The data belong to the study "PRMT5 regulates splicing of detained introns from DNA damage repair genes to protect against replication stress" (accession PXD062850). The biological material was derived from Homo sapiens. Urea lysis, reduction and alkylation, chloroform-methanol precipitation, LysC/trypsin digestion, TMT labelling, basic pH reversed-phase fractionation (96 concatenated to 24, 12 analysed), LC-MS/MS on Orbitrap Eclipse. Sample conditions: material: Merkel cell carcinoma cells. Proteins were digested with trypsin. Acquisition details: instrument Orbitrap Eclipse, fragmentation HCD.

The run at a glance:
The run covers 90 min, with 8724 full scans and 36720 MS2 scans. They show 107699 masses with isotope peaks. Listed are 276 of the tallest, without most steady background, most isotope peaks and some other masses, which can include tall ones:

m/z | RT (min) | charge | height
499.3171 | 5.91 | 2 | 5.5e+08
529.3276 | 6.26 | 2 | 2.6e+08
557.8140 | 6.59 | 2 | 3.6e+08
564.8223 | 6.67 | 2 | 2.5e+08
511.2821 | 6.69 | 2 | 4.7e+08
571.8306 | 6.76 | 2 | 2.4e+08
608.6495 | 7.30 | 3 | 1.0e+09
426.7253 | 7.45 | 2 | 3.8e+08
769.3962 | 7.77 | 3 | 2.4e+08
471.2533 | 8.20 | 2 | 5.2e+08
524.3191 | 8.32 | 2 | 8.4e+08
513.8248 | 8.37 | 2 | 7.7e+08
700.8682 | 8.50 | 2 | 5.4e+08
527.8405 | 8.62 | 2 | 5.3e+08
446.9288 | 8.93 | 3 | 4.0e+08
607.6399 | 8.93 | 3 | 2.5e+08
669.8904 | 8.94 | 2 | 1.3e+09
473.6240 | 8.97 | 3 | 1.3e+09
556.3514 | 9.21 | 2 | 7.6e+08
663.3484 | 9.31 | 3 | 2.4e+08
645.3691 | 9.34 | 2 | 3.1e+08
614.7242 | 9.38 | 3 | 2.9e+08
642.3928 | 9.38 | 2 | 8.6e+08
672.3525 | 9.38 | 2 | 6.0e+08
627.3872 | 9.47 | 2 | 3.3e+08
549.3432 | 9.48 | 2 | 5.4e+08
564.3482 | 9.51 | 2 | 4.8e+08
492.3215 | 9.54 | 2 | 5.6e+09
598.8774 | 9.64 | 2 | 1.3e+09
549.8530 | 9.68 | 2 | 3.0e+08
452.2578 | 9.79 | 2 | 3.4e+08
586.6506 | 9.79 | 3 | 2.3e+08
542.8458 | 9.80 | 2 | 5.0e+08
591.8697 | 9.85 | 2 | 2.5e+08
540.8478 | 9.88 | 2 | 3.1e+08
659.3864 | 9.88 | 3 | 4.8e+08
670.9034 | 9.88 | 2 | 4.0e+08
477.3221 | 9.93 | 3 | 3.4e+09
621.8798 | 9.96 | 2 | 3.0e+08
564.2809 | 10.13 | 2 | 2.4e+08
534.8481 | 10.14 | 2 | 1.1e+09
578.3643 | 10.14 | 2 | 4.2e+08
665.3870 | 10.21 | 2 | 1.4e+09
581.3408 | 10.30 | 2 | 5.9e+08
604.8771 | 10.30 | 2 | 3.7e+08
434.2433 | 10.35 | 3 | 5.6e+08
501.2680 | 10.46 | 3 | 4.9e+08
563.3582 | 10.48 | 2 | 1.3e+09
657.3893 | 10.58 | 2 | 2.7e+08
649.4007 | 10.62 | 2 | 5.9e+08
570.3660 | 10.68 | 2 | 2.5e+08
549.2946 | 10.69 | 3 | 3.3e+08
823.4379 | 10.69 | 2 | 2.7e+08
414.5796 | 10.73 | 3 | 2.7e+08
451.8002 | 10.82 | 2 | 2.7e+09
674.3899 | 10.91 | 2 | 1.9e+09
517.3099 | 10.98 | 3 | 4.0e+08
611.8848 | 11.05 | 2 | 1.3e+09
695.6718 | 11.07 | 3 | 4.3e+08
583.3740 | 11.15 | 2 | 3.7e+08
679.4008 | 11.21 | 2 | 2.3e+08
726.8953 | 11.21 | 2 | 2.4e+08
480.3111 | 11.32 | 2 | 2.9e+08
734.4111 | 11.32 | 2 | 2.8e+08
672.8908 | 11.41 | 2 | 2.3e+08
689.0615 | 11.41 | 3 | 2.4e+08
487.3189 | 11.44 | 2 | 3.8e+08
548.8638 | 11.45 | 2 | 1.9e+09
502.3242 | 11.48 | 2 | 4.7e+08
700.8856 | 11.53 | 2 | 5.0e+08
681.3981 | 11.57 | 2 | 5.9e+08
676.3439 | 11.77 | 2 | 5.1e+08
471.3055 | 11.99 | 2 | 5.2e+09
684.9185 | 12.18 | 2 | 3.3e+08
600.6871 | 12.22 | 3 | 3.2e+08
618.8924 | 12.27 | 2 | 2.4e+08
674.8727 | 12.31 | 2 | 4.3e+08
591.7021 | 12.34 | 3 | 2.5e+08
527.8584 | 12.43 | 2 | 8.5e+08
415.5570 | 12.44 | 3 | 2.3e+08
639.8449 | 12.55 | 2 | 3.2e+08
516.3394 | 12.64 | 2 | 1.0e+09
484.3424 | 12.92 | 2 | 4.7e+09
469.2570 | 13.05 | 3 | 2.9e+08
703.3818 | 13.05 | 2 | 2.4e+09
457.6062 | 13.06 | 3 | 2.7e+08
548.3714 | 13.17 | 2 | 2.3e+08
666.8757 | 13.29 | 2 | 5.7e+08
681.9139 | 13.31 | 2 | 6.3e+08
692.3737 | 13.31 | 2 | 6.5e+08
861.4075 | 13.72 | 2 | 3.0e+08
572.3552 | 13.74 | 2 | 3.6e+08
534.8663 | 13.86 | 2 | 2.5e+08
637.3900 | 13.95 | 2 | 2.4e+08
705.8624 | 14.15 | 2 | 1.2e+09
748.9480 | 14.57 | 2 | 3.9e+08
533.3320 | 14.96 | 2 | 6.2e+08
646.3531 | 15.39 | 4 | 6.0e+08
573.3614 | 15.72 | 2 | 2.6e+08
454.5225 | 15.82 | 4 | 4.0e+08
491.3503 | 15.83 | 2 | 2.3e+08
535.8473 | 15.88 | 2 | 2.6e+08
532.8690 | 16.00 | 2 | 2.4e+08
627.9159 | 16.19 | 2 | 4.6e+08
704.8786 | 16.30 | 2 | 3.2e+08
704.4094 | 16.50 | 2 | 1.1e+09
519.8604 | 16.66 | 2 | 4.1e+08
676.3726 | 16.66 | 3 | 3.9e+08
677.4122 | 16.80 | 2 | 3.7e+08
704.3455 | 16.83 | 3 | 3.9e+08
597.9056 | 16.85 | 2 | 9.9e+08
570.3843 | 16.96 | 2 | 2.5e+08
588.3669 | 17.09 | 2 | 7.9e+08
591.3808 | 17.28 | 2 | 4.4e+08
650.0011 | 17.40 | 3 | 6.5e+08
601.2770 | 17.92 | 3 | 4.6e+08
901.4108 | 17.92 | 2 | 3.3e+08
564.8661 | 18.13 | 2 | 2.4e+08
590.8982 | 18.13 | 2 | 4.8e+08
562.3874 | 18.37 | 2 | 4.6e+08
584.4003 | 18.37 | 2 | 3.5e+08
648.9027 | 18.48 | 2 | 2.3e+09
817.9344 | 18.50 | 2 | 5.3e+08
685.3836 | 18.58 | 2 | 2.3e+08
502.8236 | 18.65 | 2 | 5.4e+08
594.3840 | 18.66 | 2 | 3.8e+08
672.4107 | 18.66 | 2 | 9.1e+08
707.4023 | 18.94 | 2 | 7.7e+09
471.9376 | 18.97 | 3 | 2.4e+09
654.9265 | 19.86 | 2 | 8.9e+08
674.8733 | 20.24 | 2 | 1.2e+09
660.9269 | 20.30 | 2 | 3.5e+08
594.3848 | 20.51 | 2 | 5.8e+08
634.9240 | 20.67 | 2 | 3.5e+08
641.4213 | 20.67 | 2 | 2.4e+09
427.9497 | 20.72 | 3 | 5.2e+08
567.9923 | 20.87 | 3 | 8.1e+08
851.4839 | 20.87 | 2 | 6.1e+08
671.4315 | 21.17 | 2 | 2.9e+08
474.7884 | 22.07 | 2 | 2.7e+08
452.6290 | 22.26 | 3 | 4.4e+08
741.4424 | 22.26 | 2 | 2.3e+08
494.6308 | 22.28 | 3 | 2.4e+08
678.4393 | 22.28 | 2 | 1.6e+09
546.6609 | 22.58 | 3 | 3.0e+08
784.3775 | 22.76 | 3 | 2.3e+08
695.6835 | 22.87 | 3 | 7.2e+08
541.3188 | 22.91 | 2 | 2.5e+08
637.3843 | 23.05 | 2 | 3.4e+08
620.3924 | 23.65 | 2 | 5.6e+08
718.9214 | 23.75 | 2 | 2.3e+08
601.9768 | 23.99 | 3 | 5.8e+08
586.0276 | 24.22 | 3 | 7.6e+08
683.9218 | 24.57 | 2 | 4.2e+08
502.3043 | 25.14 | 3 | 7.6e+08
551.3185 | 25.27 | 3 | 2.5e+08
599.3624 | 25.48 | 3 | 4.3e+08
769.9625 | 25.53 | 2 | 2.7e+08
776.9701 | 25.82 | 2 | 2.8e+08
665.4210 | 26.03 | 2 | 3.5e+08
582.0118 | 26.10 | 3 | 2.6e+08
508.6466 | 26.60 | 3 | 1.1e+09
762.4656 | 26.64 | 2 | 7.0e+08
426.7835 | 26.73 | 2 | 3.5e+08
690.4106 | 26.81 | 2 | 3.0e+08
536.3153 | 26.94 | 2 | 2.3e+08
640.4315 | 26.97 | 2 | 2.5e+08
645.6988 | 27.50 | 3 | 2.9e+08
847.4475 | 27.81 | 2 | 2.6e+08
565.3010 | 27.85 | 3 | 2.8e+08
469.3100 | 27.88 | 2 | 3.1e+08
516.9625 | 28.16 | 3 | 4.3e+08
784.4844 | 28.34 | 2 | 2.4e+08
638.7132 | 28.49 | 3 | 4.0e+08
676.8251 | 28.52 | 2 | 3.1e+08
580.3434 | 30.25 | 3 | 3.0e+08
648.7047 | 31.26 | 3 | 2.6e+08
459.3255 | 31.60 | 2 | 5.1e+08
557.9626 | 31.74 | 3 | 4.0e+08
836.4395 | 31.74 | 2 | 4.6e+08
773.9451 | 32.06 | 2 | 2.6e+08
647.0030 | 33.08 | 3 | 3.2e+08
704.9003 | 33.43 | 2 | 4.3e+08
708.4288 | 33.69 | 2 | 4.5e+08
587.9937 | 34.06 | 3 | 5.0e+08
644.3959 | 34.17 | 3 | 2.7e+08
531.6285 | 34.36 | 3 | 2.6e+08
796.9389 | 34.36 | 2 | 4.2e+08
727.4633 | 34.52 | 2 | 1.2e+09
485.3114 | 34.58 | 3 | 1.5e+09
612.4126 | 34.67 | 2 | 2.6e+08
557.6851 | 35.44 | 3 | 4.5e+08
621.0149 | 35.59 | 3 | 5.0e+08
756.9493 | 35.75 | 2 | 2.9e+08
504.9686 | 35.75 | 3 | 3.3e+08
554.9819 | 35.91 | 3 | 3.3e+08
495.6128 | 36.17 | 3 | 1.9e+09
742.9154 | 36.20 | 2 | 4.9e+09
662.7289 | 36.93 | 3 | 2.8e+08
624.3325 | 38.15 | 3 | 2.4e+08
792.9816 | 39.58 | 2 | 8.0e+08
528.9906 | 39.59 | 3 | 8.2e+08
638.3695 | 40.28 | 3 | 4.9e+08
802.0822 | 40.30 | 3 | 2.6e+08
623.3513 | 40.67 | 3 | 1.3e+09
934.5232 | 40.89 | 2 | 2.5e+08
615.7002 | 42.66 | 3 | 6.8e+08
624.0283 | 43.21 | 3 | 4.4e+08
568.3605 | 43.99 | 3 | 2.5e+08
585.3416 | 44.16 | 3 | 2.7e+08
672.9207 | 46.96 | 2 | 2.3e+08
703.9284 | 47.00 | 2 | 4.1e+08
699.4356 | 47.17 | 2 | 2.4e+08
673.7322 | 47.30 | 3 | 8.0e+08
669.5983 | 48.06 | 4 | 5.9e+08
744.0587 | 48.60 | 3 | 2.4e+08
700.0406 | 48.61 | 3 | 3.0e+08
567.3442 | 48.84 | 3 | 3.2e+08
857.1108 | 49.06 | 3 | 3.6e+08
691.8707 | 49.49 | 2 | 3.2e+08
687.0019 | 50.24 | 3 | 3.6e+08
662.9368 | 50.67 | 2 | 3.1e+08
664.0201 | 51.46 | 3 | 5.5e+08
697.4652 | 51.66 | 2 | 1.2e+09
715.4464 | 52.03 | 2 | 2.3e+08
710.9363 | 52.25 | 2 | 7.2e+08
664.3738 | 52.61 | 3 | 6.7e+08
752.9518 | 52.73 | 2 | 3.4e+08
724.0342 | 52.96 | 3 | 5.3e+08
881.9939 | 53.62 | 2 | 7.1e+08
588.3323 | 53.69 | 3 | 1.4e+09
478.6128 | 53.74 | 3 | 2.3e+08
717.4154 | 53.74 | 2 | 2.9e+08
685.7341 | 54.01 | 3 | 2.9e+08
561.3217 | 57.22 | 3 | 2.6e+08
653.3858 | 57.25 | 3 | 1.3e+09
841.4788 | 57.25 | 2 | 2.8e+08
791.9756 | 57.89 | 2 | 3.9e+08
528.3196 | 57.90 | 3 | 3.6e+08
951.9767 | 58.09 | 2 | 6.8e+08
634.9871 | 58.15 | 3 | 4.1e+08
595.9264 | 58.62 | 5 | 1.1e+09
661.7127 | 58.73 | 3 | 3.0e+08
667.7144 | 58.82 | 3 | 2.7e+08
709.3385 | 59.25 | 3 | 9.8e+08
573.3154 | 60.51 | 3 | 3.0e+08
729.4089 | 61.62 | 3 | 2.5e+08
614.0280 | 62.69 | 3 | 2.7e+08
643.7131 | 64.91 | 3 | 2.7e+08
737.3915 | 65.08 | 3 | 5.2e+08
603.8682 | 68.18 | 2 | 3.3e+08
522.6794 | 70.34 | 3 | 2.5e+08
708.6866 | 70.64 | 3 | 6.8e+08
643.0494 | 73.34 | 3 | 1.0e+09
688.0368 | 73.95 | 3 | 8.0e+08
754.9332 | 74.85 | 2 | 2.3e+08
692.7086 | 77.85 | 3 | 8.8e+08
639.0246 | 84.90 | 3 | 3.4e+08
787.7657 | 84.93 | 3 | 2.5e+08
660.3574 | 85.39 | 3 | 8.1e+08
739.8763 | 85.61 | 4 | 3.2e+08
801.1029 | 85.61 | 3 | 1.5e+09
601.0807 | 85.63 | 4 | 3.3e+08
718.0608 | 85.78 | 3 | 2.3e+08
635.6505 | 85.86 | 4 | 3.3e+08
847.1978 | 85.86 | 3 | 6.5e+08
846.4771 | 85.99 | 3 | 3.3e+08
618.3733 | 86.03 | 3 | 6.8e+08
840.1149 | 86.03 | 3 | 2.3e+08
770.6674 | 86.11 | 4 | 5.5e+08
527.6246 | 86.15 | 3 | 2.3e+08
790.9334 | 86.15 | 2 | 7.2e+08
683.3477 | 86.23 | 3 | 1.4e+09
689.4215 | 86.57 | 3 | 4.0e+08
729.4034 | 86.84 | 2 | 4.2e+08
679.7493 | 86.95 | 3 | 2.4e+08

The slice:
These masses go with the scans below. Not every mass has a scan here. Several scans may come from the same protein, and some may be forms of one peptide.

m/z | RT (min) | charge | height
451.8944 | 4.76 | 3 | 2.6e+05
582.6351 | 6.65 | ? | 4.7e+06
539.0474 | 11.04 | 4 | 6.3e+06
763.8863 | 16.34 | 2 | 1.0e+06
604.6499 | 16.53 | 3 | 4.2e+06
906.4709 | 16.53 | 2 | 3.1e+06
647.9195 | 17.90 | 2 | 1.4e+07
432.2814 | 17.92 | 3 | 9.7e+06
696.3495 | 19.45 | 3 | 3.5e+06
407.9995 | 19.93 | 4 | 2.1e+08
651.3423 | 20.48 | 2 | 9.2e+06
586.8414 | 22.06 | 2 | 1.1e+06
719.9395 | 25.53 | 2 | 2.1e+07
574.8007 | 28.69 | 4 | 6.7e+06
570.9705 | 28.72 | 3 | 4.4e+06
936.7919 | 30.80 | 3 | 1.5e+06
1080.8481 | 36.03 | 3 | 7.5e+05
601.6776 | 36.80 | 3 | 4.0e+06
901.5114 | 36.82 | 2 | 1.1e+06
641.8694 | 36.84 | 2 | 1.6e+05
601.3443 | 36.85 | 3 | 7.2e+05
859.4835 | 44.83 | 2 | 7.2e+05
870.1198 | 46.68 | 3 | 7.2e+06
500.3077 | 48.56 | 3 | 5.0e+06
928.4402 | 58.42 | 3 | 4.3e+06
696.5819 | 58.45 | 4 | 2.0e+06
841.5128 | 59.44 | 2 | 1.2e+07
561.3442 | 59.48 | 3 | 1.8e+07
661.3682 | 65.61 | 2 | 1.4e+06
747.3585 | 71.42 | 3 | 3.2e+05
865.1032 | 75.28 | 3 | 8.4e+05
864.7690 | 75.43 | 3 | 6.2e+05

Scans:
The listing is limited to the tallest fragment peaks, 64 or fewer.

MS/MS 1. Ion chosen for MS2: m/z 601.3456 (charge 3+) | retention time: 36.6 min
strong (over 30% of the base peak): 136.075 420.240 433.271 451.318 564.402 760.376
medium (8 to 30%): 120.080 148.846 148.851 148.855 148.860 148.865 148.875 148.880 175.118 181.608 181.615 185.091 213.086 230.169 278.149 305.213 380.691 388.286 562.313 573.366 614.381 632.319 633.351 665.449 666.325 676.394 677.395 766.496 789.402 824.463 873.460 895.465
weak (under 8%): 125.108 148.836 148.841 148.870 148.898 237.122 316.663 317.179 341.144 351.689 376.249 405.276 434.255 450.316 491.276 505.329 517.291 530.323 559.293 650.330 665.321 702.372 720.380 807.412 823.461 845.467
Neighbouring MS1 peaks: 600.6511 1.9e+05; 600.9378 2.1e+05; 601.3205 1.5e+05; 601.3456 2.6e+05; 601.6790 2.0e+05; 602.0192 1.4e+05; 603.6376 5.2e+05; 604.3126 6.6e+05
Explained peaks: 451.318 y1 | 564.402 y2 | 665.449 y3 | 766.496 y4 | 420.240 b1 | 517.291 b2 | 632.319 b3 | 760.376 b4 | 873.460 b5 | 845.467 a5 | 185.091 int(PD-CO) | 213.086 int(PD) | 341.144 int(PDQ) | 136.075 imm Y | 305.213 tag ion
Sequence: [TMTpro]-DPDQLYTTLK[TMTpro] (99%)
From: Histone acetyltransferase KAT2A (KAT2A, Q92830)

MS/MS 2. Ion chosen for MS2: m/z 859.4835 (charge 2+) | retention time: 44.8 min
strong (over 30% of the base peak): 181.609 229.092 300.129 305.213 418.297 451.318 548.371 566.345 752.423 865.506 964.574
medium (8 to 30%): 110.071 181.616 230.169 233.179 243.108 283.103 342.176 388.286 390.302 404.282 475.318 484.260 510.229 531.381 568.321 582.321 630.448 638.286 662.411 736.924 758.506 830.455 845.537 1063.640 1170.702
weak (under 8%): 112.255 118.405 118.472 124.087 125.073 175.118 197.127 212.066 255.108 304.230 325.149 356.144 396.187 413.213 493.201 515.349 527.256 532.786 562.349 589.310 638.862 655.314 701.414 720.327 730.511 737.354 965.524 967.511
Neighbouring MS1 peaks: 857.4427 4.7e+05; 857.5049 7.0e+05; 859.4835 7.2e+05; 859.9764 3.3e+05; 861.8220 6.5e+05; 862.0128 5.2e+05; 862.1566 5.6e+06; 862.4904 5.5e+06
Explained peaks: 451.318 y1 | 566.345 y2 | 752.423 y3 | 865.506 y4 | 964.574 y5 | 1063.640 y6 | 229.092 b2 | 300.129 b3 | 413.213 b4 | 527.256 b5 | 655.314 b6 | 736.924 y10-NH3^2+ | 212.066 b2-NH3 | 283.103 b3-NH3 | 396.187 b4-NH3 | 510.229 b5-NH3 | 638.286 b6-NH3 | 737.354 b7-NH3 | 342.176 int(NQV) | 305.213 tag ion
Sequence: NNALNQVVLWDK[TMTpro] (99%)
From: Signal peptidase complex subunit 3 (SPCS3, P61009)

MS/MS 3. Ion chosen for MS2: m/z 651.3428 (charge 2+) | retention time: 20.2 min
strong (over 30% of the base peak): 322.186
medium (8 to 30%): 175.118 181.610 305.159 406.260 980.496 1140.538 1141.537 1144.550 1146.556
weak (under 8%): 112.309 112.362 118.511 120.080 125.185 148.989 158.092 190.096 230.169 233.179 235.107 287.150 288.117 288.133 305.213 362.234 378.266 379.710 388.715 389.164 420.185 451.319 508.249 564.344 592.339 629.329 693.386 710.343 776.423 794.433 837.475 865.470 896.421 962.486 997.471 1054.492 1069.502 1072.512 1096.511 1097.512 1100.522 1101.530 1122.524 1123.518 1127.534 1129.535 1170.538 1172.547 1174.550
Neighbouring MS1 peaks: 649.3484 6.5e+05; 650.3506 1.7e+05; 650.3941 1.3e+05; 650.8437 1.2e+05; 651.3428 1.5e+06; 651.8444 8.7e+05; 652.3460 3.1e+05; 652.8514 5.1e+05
Explained peaks: 175.118 y1 | 322.186 y2 | 508.249 y4 | 710.343 y6 | 896.421 y7 | 406.260 b1 | 592.339 b2 | 693.386 b3 | 794.433 b4 | 865.470 b5 | 980.496 b6 | 158.092 y1-NH3 | 305.159 y2-NH3 | 420.185 y3-NH3 | 776.423 b4-H2O | 962.486 b6-H2O | 378.266 a1 | 564.344 a2 | 837.475 a5 | 288.117 int(TAD) | 288.133 int(WT) | 389.164 int(TTAD) | 120.080 imm F | 305.213 tag ion
Sequence: [TMTpro]-TWTTADFR (99%)
From: A-kinase anchor protein 8-like (AKAP8L, Q9ULX6)

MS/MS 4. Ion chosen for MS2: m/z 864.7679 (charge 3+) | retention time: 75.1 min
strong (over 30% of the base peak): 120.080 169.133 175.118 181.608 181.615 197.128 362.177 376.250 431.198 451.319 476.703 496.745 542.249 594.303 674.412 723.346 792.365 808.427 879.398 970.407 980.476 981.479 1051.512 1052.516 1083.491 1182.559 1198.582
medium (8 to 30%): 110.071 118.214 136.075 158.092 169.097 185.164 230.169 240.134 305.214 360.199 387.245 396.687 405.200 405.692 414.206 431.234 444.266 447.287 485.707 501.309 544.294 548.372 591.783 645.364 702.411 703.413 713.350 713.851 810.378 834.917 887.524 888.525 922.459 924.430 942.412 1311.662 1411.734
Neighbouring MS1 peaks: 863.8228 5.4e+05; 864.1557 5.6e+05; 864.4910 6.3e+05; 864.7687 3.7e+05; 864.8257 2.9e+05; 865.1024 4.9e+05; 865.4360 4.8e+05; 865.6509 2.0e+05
Explained peaks: 175.118 y1 | 360.199 y3 | 431.234 y4 | 645.364 y6 | 808.427 y7 | 980.476 y9 | 1051.512 y10 | 1198.582 y11 | 1311.662 y12 | 594.303 b3 | 723.346 b4 | 810.378 b5 | 970.407 b6 | 1083.491 b7 | 1182.559 b8 | 158.092 y1-NH3 | 414.206 y4-NH3 | 792.365 b5-H2O | 942.412 a6 | 120.080 imm F | 136.075 imm Y | 305.214 tag ion | 981.479 y9 iso1 | 1052.516 y10 iso1
Sequence: [TMTpro]-SSDESC[Carbamidomethyl]LVVLFAGDYTIANAR (99%)
From: Protein XRP2 (RP2, O75695)

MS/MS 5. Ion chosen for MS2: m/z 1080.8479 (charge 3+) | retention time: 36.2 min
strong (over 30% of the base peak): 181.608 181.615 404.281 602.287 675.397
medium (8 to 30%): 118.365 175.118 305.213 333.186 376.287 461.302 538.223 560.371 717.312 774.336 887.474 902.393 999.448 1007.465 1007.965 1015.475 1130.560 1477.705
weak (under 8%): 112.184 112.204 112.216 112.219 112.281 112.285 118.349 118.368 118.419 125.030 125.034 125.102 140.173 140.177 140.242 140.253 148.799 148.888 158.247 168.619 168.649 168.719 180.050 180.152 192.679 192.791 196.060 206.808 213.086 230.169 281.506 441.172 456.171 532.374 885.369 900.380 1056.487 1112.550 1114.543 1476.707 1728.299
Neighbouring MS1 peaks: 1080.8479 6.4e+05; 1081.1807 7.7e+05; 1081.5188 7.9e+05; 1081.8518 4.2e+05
Explained peaks: 175.118 y1 | 333.186 y3 | 602.287 y6 | 717.312 y7 | 774.336 y8 | 902.393 y9 | 1015.475 y10 | 1114.543 y11 | 1476.707 y14 | 1007.465 y19^2+ | 404.281 b1 | 461.302 b2 | 560.371 b3 | 675.397 b4 | 887.474 b6 | 1130.560 b8 | 885.369 y9-NH3 | 1112.550 b8-H2O | 376.287 a1 | 532.374 a3 | 213.086 int(DP) | 441.172 int(PNND) | 456.171 int(DPDQ) | 538.223 int(PPNND) | 305.213 tag ion | 1007.965 y19^2+ iso1 | 1477.705 y14 iso1
Sequence: [TMTpro]-VGVDPDQDPPPNNDSFQVLQGDGPDSAR (99%)
From: Sodium/hydrogen exchanger 7 (SLC9A7, Q96T83)

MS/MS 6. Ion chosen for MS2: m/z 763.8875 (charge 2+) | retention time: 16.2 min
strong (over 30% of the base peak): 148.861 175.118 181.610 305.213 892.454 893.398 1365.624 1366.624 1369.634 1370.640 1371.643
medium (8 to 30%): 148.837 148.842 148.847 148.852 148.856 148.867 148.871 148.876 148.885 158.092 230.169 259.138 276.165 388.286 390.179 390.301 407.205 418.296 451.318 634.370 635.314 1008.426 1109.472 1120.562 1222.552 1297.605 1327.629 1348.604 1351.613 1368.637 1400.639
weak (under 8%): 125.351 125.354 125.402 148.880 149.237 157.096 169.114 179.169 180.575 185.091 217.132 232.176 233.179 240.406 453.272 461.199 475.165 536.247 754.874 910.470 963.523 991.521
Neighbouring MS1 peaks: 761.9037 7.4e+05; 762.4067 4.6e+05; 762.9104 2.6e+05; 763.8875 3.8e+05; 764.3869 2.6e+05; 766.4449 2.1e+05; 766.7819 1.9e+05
Explained peaks: 175.118 y1 | 276.165 y2 | 407.205 y3 | 536.247 y4 | 635.314 y5 | 893.398 y7 | 1008.426 y8 | 1109.472 y9 | 418.296 b1 | 634.370 b3 | 892.454 b5 | 991.521 b6 | 1120.562 b7 | 158.092 y1-NH3 | 259.138 y2-NH3 | 390.179 y3-NH3 | 390.301 a1 | 963.523 a6 | 754.874 precursor-H2O^2+ | 475.165 int(TDEE) | 305.213 tag ion
Sequence: [TMTpro]-LTDEEVEMTR (99%)
From: Mitochondrial-processing peptidase subunit alpha (PMPCA, Q10713)

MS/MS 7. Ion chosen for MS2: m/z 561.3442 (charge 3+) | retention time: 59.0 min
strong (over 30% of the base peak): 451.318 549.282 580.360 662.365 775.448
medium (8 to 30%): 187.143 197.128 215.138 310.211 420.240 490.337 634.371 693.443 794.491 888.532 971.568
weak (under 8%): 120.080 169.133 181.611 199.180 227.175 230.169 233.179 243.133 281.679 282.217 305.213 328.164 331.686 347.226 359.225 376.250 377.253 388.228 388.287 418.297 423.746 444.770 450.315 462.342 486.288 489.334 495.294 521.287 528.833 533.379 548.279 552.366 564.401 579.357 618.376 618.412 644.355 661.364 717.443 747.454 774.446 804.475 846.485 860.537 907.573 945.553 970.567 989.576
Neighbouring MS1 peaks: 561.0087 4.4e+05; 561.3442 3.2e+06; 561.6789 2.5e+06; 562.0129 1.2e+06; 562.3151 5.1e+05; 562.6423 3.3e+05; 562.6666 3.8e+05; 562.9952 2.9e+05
Explained peaks: 451.318 y1 | 580.360 y2 | 693.443 y3 | 347.226 y3^2+ | 794.491 y4 | 907.573 y5 | 420.240 b1 | 549.282 b2 | 662.365 b3 | 775.448 b4 | 888.532 b5 | 989.576 b6 | 281.679 y2-H2O^2+ | 644.355 b3-H2O | 971.568 b6-H2O | 521.287 a2 | 634.371 a3 | 747.454 a4 | 860.537 a5 | 187.143 int(LT-CO) | 197.128 int(LT-H2O) | 199.180 int(IL-CO) | 215.138 int(LT) | 227.175 int(IL) | 243.133 int(EI) | 305.213 tag ion
Sequence: [TMTpro]-DEILLTLEK[TMTpro] (99%)
From: Mitochondrial-processing peptidase subunit alpha (PMPCA, Q10713)

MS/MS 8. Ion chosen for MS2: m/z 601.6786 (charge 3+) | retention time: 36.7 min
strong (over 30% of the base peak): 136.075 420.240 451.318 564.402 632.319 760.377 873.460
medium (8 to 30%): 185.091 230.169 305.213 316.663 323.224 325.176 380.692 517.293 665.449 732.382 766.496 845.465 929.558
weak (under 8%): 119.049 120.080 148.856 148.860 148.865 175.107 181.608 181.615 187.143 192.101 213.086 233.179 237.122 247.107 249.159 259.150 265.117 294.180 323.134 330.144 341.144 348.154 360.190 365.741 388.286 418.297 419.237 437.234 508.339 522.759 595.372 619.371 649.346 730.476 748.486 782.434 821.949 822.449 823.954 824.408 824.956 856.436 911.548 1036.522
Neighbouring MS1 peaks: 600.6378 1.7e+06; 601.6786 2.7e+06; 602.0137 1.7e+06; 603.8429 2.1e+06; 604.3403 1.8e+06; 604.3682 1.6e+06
Explained peaks: 451.318 y1 | 564.402 y2 | 665.449 y3 | 766.496 y4 | 929.558 y5 | 420.240 b1 | 517.293 b2 | 632.319 b3 | 760.377 b4 | 873.460 b5 | 1036.522 b6 | 748.486 y4-H2O | 911.548 y5-H2O | 856.436 b5-NH3 | 732.382 a4 | 845.465 a5 | 185.091 int(PD-CO) | 213.086 int(PD) | 237.122 int(YT-CO) | 247.107 int(YT-H2O) | 265.117 int(YT) | 341.144 int(PDQ) | 136.075 imm Y | 305.213 tag ion
Sequence: [TMTpro]-DPDQLYTTLK[TMTpro] isolated at M+1 (99%)
From: Histone acetyltransferase KAT2A (KAT2A, Q92830)

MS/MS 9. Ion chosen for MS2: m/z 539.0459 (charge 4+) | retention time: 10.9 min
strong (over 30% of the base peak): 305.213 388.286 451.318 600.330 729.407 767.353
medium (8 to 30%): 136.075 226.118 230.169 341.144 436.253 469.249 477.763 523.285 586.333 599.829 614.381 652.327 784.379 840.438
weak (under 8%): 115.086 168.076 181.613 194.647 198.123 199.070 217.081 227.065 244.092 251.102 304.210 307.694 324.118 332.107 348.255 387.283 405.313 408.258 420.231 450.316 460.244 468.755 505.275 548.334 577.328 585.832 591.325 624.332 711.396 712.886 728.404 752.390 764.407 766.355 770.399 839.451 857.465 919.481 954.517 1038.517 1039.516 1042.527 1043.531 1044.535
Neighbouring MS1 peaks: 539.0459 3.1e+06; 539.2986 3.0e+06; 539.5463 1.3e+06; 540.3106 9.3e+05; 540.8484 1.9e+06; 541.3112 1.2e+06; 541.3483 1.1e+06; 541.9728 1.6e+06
Explained peaks: 451.318 y1 | 614.381 y2 | 307.694 y2^2+ | 729.407 y3 | 857.465 y4 | 954.517 y5 | 477.763 y5^2+ | 436.253 b1 | 523.285 b2 | 652.327 b3 | 767.353 b4 | 600.330 b5^2+ | 712.886 b7^2+ | 770.399 b8^2+ | 711.396 y3-H2O | 839.451 y4-H2O | 840.438 y4-NH3 | 420.231 y4-H2O^2+ | 468.755 y5-H2O^2+ | 469.249 y5-NH3^2+ | 505.275 b2-H2O | 591.325 b5-H2O^2+ | 408.258 a1 | 624.332 a3 | 198.123 int(PQ-CO) | 199.070 int(SE-H2O) | 217.081 int(SE) | 226.118 int(PQ) | 244.092 int(QD) | 332.107 int(SED) | 341.144 int(PQD) | 548.334 int(DK[TMTpro]) | 764.407 int(SEDK[TMTpro]) | 136.075 imm Y | 305.213 tag ion
Sequence: [TMTpro]-MSEDK[TMTpro]PQDYK[TMTpro] (99%)
From: Catenin beta-1 (CTNNB1, P35222)

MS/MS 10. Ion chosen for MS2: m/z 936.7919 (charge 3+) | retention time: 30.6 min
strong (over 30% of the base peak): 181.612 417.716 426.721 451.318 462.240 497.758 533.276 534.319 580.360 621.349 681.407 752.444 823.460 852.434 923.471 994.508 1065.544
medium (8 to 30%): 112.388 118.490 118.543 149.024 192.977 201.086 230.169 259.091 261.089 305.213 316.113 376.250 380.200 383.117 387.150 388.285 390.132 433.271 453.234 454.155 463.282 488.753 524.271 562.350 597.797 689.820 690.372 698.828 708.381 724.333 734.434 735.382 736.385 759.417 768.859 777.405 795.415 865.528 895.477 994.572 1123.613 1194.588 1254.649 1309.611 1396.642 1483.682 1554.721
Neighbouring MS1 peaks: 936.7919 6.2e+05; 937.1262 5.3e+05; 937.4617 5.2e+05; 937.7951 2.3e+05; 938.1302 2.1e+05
Explained peaks: 451.318 y1 | 580.360 y2 | 681.407 y3 | 752.444 y4 | 865.528 y5 | 433.271 y5^2+ | 994.572 y6 | 1123.613 y7 | 1254.649 y8 | 376.250 b1 | 463.282 b2 | 534.319 b3 | 621.349 b4 | 708.381 b5 | 795.415 b6 | 852.434 b7 | 923.471 b8 | 994.508 b9 | 1065.544 b10 | 1194.588 b11 | 1309.611 b12 | 1396.642 b13 | 1483.682 b14 | 1554.721 b15 | 562.350 y2-H2O | 734.434 y4-H2O | 690.372 b5-H2O | 777.405 b6-H2O | 895.477 a8 | 201.086 int(AE) | 259.091 int(EE) | 261.089 int(ME) | 316.113 int(AED) | 387.150 int(AAED) | 390.132 int(MEE) | 305.213 tag ion
Sequence: [TMTpro]-ASASSSGAAAEDSSAMEELATEK[TMTpro] (99%)
From: Sodium/hydrogen exchanger 7 (SLC9A7, Q96T83)

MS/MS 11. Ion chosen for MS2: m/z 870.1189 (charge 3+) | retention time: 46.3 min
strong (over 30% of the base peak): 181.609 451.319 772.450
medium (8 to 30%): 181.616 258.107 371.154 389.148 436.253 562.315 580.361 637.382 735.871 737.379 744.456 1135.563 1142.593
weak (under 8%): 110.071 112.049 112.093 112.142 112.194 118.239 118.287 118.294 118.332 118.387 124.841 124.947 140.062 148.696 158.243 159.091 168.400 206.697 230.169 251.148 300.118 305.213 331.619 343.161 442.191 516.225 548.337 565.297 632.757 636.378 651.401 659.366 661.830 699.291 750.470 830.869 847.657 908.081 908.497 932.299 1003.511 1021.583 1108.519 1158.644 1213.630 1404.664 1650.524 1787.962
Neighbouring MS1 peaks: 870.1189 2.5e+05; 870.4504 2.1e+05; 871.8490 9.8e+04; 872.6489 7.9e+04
Explained peaks: 451.319 y1 | 580.361 y2 | 637.382 y3 | 750.470 y4 | 562.315 b2 | 659.366 b3 | 772.450 b4 | 1142.593 b8 | 1213.630 b9 | 744.456 a4 | 258.107 int(DAA) | 300.118 int(PSD) | 371.154 int(PSDA) | 389.148 int(QEM) | 442.191 int(PSDAA) | 305.213 tag ion
Sequence: [TMTpro]-QEPIPSDAAQEMQELGEK[TMTpro] (99%)
From: FYVE and coiled-coil domain-containing protein 1 (FYCO1, Q9BQS8)

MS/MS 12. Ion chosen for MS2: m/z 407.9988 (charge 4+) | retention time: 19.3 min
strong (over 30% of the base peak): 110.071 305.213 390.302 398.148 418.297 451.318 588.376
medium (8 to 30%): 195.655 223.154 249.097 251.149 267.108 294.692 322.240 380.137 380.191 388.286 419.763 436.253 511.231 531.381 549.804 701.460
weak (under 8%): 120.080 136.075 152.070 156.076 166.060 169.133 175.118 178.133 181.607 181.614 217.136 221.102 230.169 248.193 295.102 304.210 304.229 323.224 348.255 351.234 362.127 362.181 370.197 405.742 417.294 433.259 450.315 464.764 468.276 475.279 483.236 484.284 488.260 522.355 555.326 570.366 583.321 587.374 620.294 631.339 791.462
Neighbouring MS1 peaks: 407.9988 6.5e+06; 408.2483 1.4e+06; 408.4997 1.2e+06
Explained peaks: 451.318 y1 | 588.376 y2 | 294.692 y2^2+ | 701.460 y3 | 351.234 y3^2+ | 419.763 y4^2+ | 484.284 y5^2+ | 549.804 y6^2+ | 418.297 b1 | 531.381 b2 | 791.462 b4 | 464.764 b5^2+ | 570.366 y2-H2O | 475.279 y5-H2O^2+ | 390.302 a1 | 223.154 int(HI-CO) | 249.097 int(EH-H2O) | 251.149 int(HI) | 267.108 int(EH) | 362.181 int(EHI-H2O) | 380.137 int(MEH-H2O) | 380.191 int(EHI) | 398.148 int(MEH) | 511.231 int(LMEH) | 110.071 imm H | 305.213 tag ion
Sequence: [TMTpro]-ILMEHIHK[TMTpro] (99%)
From: Large ribosomal subunit protein eL19 (RPL19, P84098)

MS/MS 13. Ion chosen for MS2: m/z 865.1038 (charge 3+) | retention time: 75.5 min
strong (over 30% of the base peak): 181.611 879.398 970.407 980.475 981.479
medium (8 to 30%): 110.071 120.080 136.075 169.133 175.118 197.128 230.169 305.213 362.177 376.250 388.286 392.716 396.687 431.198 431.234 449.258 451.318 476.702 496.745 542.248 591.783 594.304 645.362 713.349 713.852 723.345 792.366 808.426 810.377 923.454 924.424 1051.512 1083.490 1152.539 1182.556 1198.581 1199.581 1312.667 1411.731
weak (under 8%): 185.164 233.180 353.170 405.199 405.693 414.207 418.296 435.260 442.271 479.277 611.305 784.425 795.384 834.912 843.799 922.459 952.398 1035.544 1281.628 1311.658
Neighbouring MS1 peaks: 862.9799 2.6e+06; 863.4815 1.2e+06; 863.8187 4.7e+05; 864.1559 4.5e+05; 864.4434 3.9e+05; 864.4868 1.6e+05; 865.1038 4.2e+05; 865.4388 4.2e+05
Explained peaks: 175.118 y1 | 431.234 y4 | 645.362 y6 | 808.426 y7 | 923.454 y8 | 980.475 y9 | 1051.512 y10 | 1198.581 y11 | 1311.658 y12 | 479.277 b2 | 594.304 b3 | 723.345 b4 | 810.377 b5 | 970.407 b6 | 1083.490 b7 | 1182.556 b8 | 1281.628 b9 | 414.207 y4-NH3 | 792.366 b5-H2O | 952.398 b6-H2O | 120.080 imm F | 136.075 imm Y | 305.213 tag ion | 981.479 y9 iso1 | 1199.581 y11 iso1 | 1312.667 y12 iso1
Sequence: [TMTpro]-SSDESC[Carbamidomethyl]LVVLFAGDYTIANAR isolated at M+1 (99%)
From: Protein XRP2 (RP2, O75695)

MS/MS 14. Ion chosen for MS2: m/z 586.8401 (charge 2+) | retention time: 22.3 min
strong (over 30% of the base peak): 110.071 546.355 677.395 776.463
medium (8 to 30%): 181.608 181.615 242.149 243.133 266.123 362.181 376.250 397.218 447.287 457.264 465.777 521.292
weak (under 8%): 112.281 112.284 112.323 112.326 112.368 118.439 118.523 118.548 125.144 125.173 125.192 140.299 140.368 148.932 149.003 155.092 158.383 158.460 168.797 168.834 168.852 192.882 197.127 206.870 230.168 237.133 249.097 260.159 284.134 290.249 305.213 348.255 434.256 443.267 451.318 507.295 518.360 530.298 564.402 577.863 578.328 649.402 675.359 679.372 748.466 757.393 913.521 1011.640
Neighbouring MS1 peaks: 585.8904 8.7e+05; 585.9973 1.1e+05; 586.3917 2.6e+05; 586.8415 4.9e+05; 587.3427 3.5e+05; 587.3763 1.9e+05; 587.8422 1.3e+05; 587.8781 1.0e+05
Explained peaks: 260.159 y2 | 397.218 y3 | 376.250 b1 | 447.287 b2 | 546.355 b3 | 677.395 b4 | 776.463 b5 | 913.521 b6 | 457.264 b6^2+ | 521.292 b7^2+ | 242.149 y2-H2O | 243.133 y2-NH3 | 348.255 a1 | 518.360 a3 | 649.402 a4 | 748.466 a5 | 578.328 precursor-NH3^2+ | 237.133 int(VH) | 266.123 int(HQ) | 110.071 imm H | 305.213 tag ion
Sequence: [TMTpro]-AAVMVHQL (99%)
From: Catenin beta-1 (CTNNB1, P35222)

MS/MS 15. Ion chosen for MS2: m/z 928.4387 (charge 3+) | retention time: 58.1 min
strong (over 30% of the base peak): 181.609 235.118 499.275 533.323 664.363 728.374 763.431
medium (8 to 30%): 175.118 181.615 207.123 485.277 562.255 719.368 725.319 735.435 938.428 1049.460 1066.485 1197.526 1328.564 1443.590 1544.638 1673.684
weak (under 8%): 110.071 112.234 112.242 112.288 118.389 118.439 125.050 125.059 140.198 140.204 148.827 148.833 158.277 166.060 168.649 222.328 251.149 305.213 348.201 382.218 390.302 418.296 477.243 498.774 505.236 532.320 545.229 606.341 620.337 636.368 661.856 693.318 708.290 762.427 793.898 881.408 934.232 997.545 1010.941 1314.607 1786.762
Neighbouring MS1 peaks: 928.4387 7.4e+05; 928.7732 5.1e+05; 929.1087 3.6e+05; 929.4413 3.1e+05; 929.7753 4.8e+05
Explained peaks: 175.118 y1 | 505.236 y5 | 562.255 y6 | 725.319 y7 | 881.408 y9 | 938.428 y10 | 1066.485 y11 | 1197.526 y12 | 1328.564 y13 | 1443.590 y14 | 1544.638 y15 | 1673.684 y16 | 1786.762 y17 | 1010.941 y19^2+ | 418.296 b1 | 533.323 b2 | 664.363 b3 | 763.431 b4 | 997.545 b6 | 499.275 b6^2+ | 620.337 b8^2+ | 728.374 b10^2+ | 793.898 b11^2+ | 545.229 y6-NH3 | 708.290 y7-NH3 | 1049.460 y11-NH3 | 661.856 b9-H2O^2+ | 719.368 b10-H2O^2+ | 390.302 a1 | 636.368 a3 | 735.435 a4 | 207.123 int(PH-CO) | 235.118 int(PH) | 251.149 int(HL) | 348.201 int(PHL) | 477.243 int(PHLE) | 693.318 int(PHLETD) | 110.071 imm H | 305.213 tag ion
Sequence: [TMTpro]-LDMVPHLETDMMQGGVYGSGGER (99%)
From: A-kinase anchor protein 8-like (AKAP8L, Q9ULX6)

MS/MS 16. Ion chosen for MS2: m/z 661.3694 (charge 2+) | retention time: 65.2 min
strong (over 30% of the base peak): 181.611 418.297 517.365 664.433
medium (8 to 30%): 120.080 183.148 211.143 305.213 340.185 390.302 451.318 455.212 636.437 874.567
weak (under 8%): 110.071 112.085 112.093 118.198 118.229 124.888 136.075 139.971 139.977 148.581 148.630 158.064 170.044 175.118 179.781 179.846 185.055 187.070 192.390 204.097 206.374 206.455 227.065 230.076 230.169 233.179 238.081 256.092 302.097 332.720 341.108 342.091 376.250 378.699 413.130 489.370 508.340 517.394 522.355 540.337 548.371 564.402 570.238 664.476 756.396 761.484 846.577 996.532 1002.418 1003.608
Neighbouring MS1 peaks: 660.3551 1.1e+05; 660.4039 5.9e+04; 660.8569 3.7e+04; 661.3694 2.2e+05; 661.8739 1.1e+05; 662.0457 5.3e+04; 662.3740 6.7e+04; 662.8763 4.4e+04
Explained peaks: 204.097 y2 | 418.297 b1 | 517.365 b2 | 664.433 b3 | 761.484 b4 | 874.567 b5 | 1003.608 b6 | 187.070 y2-NH3 | 302.097 y3-NH3 | 390.302 a1 | 489.370 a2 | 636.437 a3 | 846.577 a5 | 183.148 int(PL-CO) | 211.143 int(PL) | 230.076 int(DN) | 340.185 int(PLE) | 455.212 int(PLED) | 120.080 imm F | 305.213 tag ion
Sequence: [TMTpro]-LVFPLEDNA (99%)
From: Sodium/hydrogen exchanger 7 (SLC9A7, Q96T83)

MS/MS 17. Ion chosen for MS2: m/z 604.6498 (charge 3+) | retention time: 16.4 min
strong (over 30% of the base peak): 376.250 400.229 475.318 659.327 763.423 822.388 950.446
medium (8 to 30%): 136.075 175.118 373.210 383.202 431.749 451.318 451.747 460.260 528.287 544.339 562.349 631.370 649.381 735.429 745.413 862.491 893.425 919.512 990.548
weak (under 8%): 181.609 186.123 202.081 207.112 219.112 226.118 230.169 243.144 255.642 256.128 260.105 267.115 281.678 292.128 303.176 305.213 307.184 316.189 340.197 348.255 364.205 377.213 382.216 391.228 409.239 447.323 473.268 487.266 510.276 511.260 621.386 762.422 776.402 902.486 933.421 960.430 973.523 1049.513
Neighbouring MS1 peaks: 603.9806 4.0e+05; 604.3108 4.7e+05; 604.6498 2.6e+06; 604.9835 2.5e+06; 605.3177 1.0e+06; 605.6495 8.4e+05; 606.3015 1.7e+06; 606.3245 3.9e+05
Explained peaks: 175.118 y1 | 303.176 y3 | 400.229 y4 | 528.287 y5 | 659.327 y6 | 822.388 y7 | 893.425 y8 | 950.446 y9 | 1049.513 y10 | 376.250 b1 | 475.318 b2 | 562.349 b3 | 649.381 b4 | 763.423 b5 | 862.491 b6 | 919.512 b7 | 990.548 b8 | 382.216 y4-H2O | 383.202 y4-NH3 | 511.260 y5-NH3 | 933.421 y9-NH3 | 544.339 b3-H2O | 631.370 b4-H2O | 745.413 b5-H2O | 902.486 b7-NH3 | 973.523 b8-NH3 | 348.255 a1 | 447.323 a2 | 621.386 a4 | 735.429 a5 | 202.081 int(SN) | 226.118 int(QP) | 260.105 int(MQ) | 292.128 int(GAY) | 136.075 imm Y | 305.213 tag ion
Sequence: [TMTpro]-AVSSNVGAYMQPGAR (99%)
From: Tuftelin-interacting protein 11 (TFIP11, Q9UBB9)

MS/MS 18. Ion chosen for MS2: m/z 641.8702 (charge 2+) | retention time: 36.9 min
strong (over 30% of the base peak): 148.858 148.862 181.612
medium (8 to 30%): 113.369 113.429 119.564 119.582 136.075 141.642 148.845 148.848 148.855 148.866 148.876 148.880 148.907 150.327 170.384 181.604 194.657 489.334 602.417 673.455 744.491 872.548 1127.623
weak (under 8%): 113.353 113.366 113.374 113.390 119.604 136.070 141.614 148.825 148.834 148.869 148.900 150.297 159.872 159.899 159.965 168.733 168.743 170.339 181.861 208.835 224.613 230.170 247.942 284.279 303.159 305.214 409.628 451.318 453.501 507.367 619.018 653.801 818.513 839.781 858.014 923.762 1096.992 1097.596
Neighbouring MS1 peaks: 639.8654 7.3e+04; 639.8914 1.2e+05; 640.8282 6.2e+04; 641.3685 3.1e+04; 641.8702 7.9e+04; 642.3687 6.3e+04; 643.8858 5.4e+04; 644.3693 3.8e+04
Explained peaks: none
Sequence: no reliable match

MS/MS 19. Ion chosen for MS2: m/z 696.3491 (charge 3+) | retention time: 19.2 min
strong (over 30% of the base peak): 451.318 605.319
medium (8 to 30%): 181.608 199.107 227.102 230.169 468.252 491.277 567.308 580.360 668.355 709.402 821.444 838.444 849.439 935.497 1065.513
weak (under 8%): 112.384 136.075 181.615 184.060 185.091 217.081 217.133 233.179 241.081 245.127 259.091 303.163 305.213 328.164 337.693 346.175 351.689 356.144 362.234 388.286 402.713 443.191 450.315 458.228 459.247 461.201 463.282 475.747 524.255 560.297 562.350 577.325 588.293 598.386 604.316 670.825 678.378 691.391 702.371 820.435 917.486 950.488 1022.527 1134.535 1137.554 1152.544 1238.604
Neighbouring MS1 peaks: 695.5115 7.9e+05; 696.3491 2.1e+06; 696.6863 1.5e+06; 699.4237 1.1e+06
Explained peaks: 451.318 y1 | 580.360 y2 | 709.402 y3 | 838.444 y4 | 935.497 y5 | 468.252 y5^2+ | 1022.527 y6 | 1137.554 y7 | 1238.604 y8 | 362.234 b1 | 491.277 b2 | 605.319 b3 | 702.371 b4 | 849.439 b5 | 950.488 b6 | 1065.513 b7 | 1152.544 b8 | 562.350 y2-H2O | 691.391 y3-H2O | 820.435 y4-H2O | 917.486 y5-H2O | 459.247 y5-H2O^2+ | 588.293 b3-NH3 | 1134.535 b8-H2O | 463.282 a2 | 577.325 a3 | 821.444 a5 | 185.091 int(SP) | 199.107 int(PE-CO) | 217.081 int(TD) | 217.133 int(PF-CO) | 227.102 int(PE) | 241.081 int(EE-H2O) | 245.127 int(PF) | 259.091 int(EE) | 328.164 int(PFT-H2O) | 346.175 int(PFT) | 356.144 int(PEE) | 461.201 int(PFTD) | 305.213 tag ion
Sequence: [TMTpro]-GENPFTDSPEEEK[TMTpro] (99%)
From: A-kinase anchor protein 8-like (AKAP8L, Q9ULX6)

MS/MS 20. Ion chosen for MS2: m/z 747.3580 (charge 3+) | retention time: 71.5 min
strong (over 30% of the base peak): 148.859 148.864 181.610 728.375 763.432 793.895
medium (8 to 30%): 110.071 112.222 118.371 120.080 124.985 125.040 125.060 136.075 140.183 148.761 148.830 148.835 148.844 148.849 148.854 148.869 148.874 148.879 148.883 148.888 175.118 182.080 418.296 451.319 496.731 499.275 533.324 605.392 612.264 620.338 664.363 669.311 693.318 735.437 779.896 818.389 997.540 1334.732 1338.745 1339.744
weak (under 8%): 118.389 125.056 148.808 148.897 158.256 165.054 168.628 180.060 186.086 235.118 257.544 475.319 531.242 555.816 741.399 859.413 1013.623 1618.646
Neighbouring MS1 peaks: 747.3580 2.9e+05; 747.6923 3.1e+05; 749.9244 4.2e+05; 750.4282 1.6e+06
Against scan 15, this peptide measures about 543.24 Da lighter. The peaks in common include that scan's b2, b3, b4, b6, b6^2+, b8^2+, b10^2+ and b11^2+. Shifted by that mass: that scan's y7 to 182.080 (y1 here).
Explained peaks: 182.080 y1 | 418.296 b1 | 533.324 b2 | 664.363 b3 | 763.432 b4 | 997.540 b6 | 499.275 b6^2+ | 555.816 b7^2+ | 620.338 b8^2+ | 728.375 b10^2+ | 793.895 b11^2+ | 859.413 b12^2+ | 735.437 a4 | 693.318 int(PHLETD) | 110.071 imm H | 136.075 imm Y
Sequence: [TMTpro]-LDMVPHLETDMMQGGVY (99%)
From: A-kinase anchor protein 8-like (AKAP8L, Q9ULX6)

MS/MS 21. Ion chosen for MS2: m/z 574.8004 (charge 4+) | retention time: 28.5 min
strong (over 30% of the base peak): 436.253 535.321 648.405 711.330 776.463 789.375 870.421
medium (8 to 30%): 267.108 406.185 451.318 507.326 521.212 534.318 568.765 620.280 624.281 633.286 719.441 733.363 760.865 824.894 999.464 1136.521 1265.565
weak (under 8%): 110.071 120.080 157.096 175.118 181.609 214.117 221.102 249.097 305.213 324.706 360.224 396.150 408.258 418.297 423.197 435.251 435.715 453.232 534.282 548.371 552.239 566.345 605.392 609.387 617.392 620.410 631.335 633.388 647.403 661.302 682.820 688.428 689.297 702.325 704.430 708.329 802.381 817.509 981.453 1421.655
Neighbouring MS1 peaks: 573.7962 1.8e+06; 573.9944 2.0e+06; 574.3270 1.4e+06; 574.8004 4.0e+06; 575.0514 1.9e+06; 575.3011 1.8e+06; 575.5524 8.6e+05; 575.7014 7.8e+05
Explained peaks: 175.118 y1 | 406.185 y3 | 521.212 y4 | 620.280 y5 | 733.363 y6 | 870.421 y7 | 435.715 y7^2+ | 999.464 y8 | 1136.521 y9 | 568.765 y9^2+ | 1265.565 y10 | 633.286 y10^2+ | 682.820 y11^2+ | 1421.655 y12 | 711.330 y12^2+ | 760.865 y13^2+ | 789.375 y14^2+ | 824.894 y15^2+ | 436.253 b1 | 535.321 b2 | 648.405 b3 | 719.441 b4 | 776.463 b5 | 981.453 y8-H2O | 624.281 y10-H2O^2+ | 702.325 y12-H2O^2+ | 408.258 a1 | 507.326 a2 | 620.410 a3 | 157.096 int(GV) | 214.117 int(GVG) | 249.097 int(EH-H2O) | 267.108 int(EH) | 396.150 int(EHE) | 423.197 int(GVEH) | 110.071 imm H | 305.213 tag ion
Sequence: [TMTpro]-MVLAGVGVEHEHLVDC[Carbamidomethyl]AR (99%)
From: Mitochondrial-processing peptidase subunit alpha (PMPCA, Q10713)

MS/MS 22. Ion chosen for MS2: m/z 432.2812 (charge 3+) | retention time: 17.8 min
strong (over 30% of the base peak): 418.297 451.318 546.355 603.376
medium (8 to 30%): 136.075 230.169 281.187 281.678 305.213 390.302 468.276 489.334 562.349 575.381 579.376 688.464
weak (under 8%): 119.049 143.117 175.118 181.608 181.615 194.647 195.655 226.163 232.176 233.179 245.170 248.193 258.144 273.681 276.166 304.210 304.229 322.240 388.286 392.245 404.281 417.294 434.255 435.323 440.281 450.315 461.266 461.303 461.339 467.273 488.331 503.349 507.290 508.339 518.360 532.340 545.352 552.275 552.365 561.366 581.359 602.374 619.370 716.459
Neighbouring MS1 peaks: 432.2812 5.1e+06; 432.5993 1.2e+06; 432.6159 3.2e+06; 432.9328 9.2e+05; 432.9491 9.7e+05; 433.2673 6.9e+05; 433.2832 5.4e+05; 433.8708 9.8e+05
Explained peaks: 451.318 y1 | 226.163 y1^2+ | 579.376 y2 | 418.297 b1 | 489.334 b2 | 546.355 b3 | 603.376 b4 | 716.459 b5 | 561.366 y2-H2O | 562.349 y2-NH3 | 281.678 y2-NH3^2+ | 390.302 a1 | 461.339 a2 | 518.360 a3 | 575.381 a4 | 688.464 a5 | 305.213 tag ion
Sequence: [TMTpro]-LAGGLQK[TMTpro] (99%)
From: Catenin beta-1 (CTNNB1, P35222)

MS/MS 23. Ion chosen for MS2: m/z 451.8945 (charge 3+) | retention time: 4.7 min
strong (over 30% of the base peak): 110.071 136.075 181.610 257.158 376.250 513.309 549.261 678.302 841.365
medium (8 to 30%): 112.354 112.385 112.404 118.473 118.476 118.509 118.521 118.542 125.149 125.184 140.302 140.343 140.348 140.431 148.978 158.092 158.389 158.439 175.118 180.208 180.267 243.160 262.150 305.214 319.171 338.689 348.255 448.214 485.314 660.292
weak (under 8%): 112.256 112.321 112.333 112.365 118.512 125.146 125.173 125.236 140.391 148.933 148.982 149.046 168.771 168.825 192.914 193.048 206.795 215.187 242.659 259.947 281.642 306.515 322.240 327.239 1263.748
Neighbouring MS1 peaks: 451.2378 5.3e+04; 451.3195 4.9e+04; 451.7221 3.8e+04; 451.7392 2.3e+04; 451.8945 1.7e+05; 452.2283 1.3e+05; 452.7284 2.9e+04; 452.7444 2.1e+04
Explained peaks: 175.118 y1 | 262.150 y2 | 319.171 y3 | 448.214 y4 | 549.261 y5 | 678.302 y6 | 841.365 y7 | 376.250 b1 | 513.309 b2 | 257.158 b2^2+ | 338.689 b3^2+ | 158.092 y1-NH3 | 660.292 y6-H2O | 348.255 a1 | 485.314 a2 | 110.071 imm H | 136.075 imm Y | 305.214 tag ion
Sequence: [TMTpro]-AHYETEGSR (99%)
From: Nuclear factor of activated T-cells, cytoplasmic 1 (NFATC1, O95644) (or a close relative)

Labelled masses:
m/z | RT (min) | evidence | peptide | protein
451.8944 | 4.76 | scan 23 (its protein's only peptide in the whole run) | [TMTpro]-AHYETEGSR | NFATC1 (or a close relative) (rests on one peptide)
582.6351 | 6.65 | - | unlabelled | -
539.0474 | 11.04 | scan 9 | [TMTpro]-MSEDK[TMTpro]PQDYK[TMTpro] | CTNNB1
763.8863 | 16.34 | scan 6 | [TMTpro]-LTDEEVEMTR | PMPCA
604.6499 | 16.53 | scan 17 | [TMTpro]-AVSSNVGAYMQPGAR | TFIP11
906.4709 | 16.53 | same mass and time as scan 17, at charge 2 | [TMTpro]-AVSSNVGAYMQPGAR | TFIP11
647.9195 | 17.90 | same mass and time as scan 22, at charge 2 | [TMTpro]-LAGGLQK[TMTpro] | CTNNB1
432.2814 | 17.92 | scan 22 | [TMTpro]-LAGGLQK[TMTpro] | CTNNB1
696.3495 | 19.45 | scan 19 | [TMTpro]-GENPFTDSPEEEK[TMTpro] | AKAP8L
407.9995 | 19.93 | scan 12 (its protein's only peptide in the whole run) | [TMTpro]-ILMEHIHK[TMTpro] | RPL19 (rests on one peptide)
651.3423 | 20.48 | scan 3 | [TMTpro]-TWTTADFR | AKAP8L
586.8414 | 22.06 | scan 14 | [TMTpro]-AAVMVHQL | CTNNB1
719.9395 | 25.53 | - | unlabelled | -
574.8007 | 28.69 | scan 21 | [TMTpro]-MVLAGVGVEHEHLVDC[Carbamidomethyl]AR | PMPCA
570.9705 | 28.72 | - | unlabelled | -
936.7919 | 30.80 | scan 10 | [TMTpro]-ASASSSGAAAEDSSAMEELATEK[TMTpro] | SLC9A7
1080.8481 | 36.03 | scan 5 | [TMTpro]-VGVDPDQDPPPNNDSFQVLQGDGPDSAR | SLC9A7
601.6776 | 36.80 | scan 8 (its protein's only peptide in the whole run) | [TMTpro]-DPDQLYTTLK[TMTpro] isolated at M+1 | KAT2A (rests on one peptide)
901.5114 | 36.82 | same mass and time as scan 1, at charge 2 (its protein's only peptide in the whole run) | [TMTpro]-DPDQLYTTLK[TMTpro] | KAT2A (rests on one peptide)
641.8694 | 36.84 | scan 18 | unlabelled | -
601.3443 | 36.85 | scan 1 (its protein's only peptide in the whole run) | [TMTpro]-DPDQLYTTLK[TMTpro] | KAT2A (rests on one peptide)
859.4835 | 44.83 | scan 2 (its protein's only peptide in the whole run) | NNALNQVVLWDK[TMTpro] | SPCS3 (rests on one peptide)
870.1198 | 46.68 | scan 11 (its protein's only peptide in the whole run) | [TMTpro]-QEPIPSDAAQEMQELGEK[TMTpro] | FYCO1 (rests on one peptide)
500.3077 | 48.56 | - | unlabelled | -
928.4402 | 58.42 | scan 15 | [TMTpro]-LDMVPHLETDMMQGGVYGSGGER | AKAP8L
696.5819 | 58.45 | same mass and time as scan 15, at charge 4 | [TMTpro]-LDMVPHLETDMMQGGVYGSGGER | AKAP8L
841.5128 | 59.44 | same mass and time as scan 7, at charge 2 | [TMTpro]-DEILLTLEK[TMTpro] | PMPCA
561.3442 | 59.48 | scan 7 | [TMTpro]-DEILLTLEK[TMTpro] | PMPCA
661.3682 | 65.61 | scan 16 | [TMTpro]-LVFPLEDNA | SLC9A7
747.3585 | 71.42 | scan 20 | [TMTpro]-LDMVPHLETDMMQGGVY | AKAP8L
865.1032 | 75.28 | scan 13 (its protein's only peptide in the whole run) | [TMTpro]-SSDESC[Carbamidomethyl]LVVLFAGDYTIANAR isolated at M+1 | RP2 (rests on one peptide)
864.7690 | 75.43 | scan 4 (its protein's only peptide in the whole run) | [TMTpro]-SSDESC[Carbamidomethyl]LVVLFAGDYTIANAR | RP2 (rests on one peptide)

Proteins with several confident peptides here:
- Scans 3, 15, 19 and 20: 4 peptides of A-kinase anchor protein 8-like (AKAP8L, Q9ULX6). These scans cover residues 99-121, 265-272 and 545-557 of its 646 residues.
- Scans 5, 10 and 16: 3 peptides of Sodium/hydrogen exchanger 7 (SLC9A7, Q96T83). These scans cover residues 39-61, 559-586 and 717-725 of its 725 residues.
- Scans 6, 7 and 21: 3 peptides of Mitochondrial-processing peptidase subunit alpha (PMPCA, Q10713). These scans cover residues 127-135, 176-185 and 251-268 of its 525 residues.
- Scans 9, 14 and 22: 3 peptides of Catenin beta-1 (CTNNB1, P35222). These scans cover residues 171-178, 275-281 and 662-671 of its 781 residues.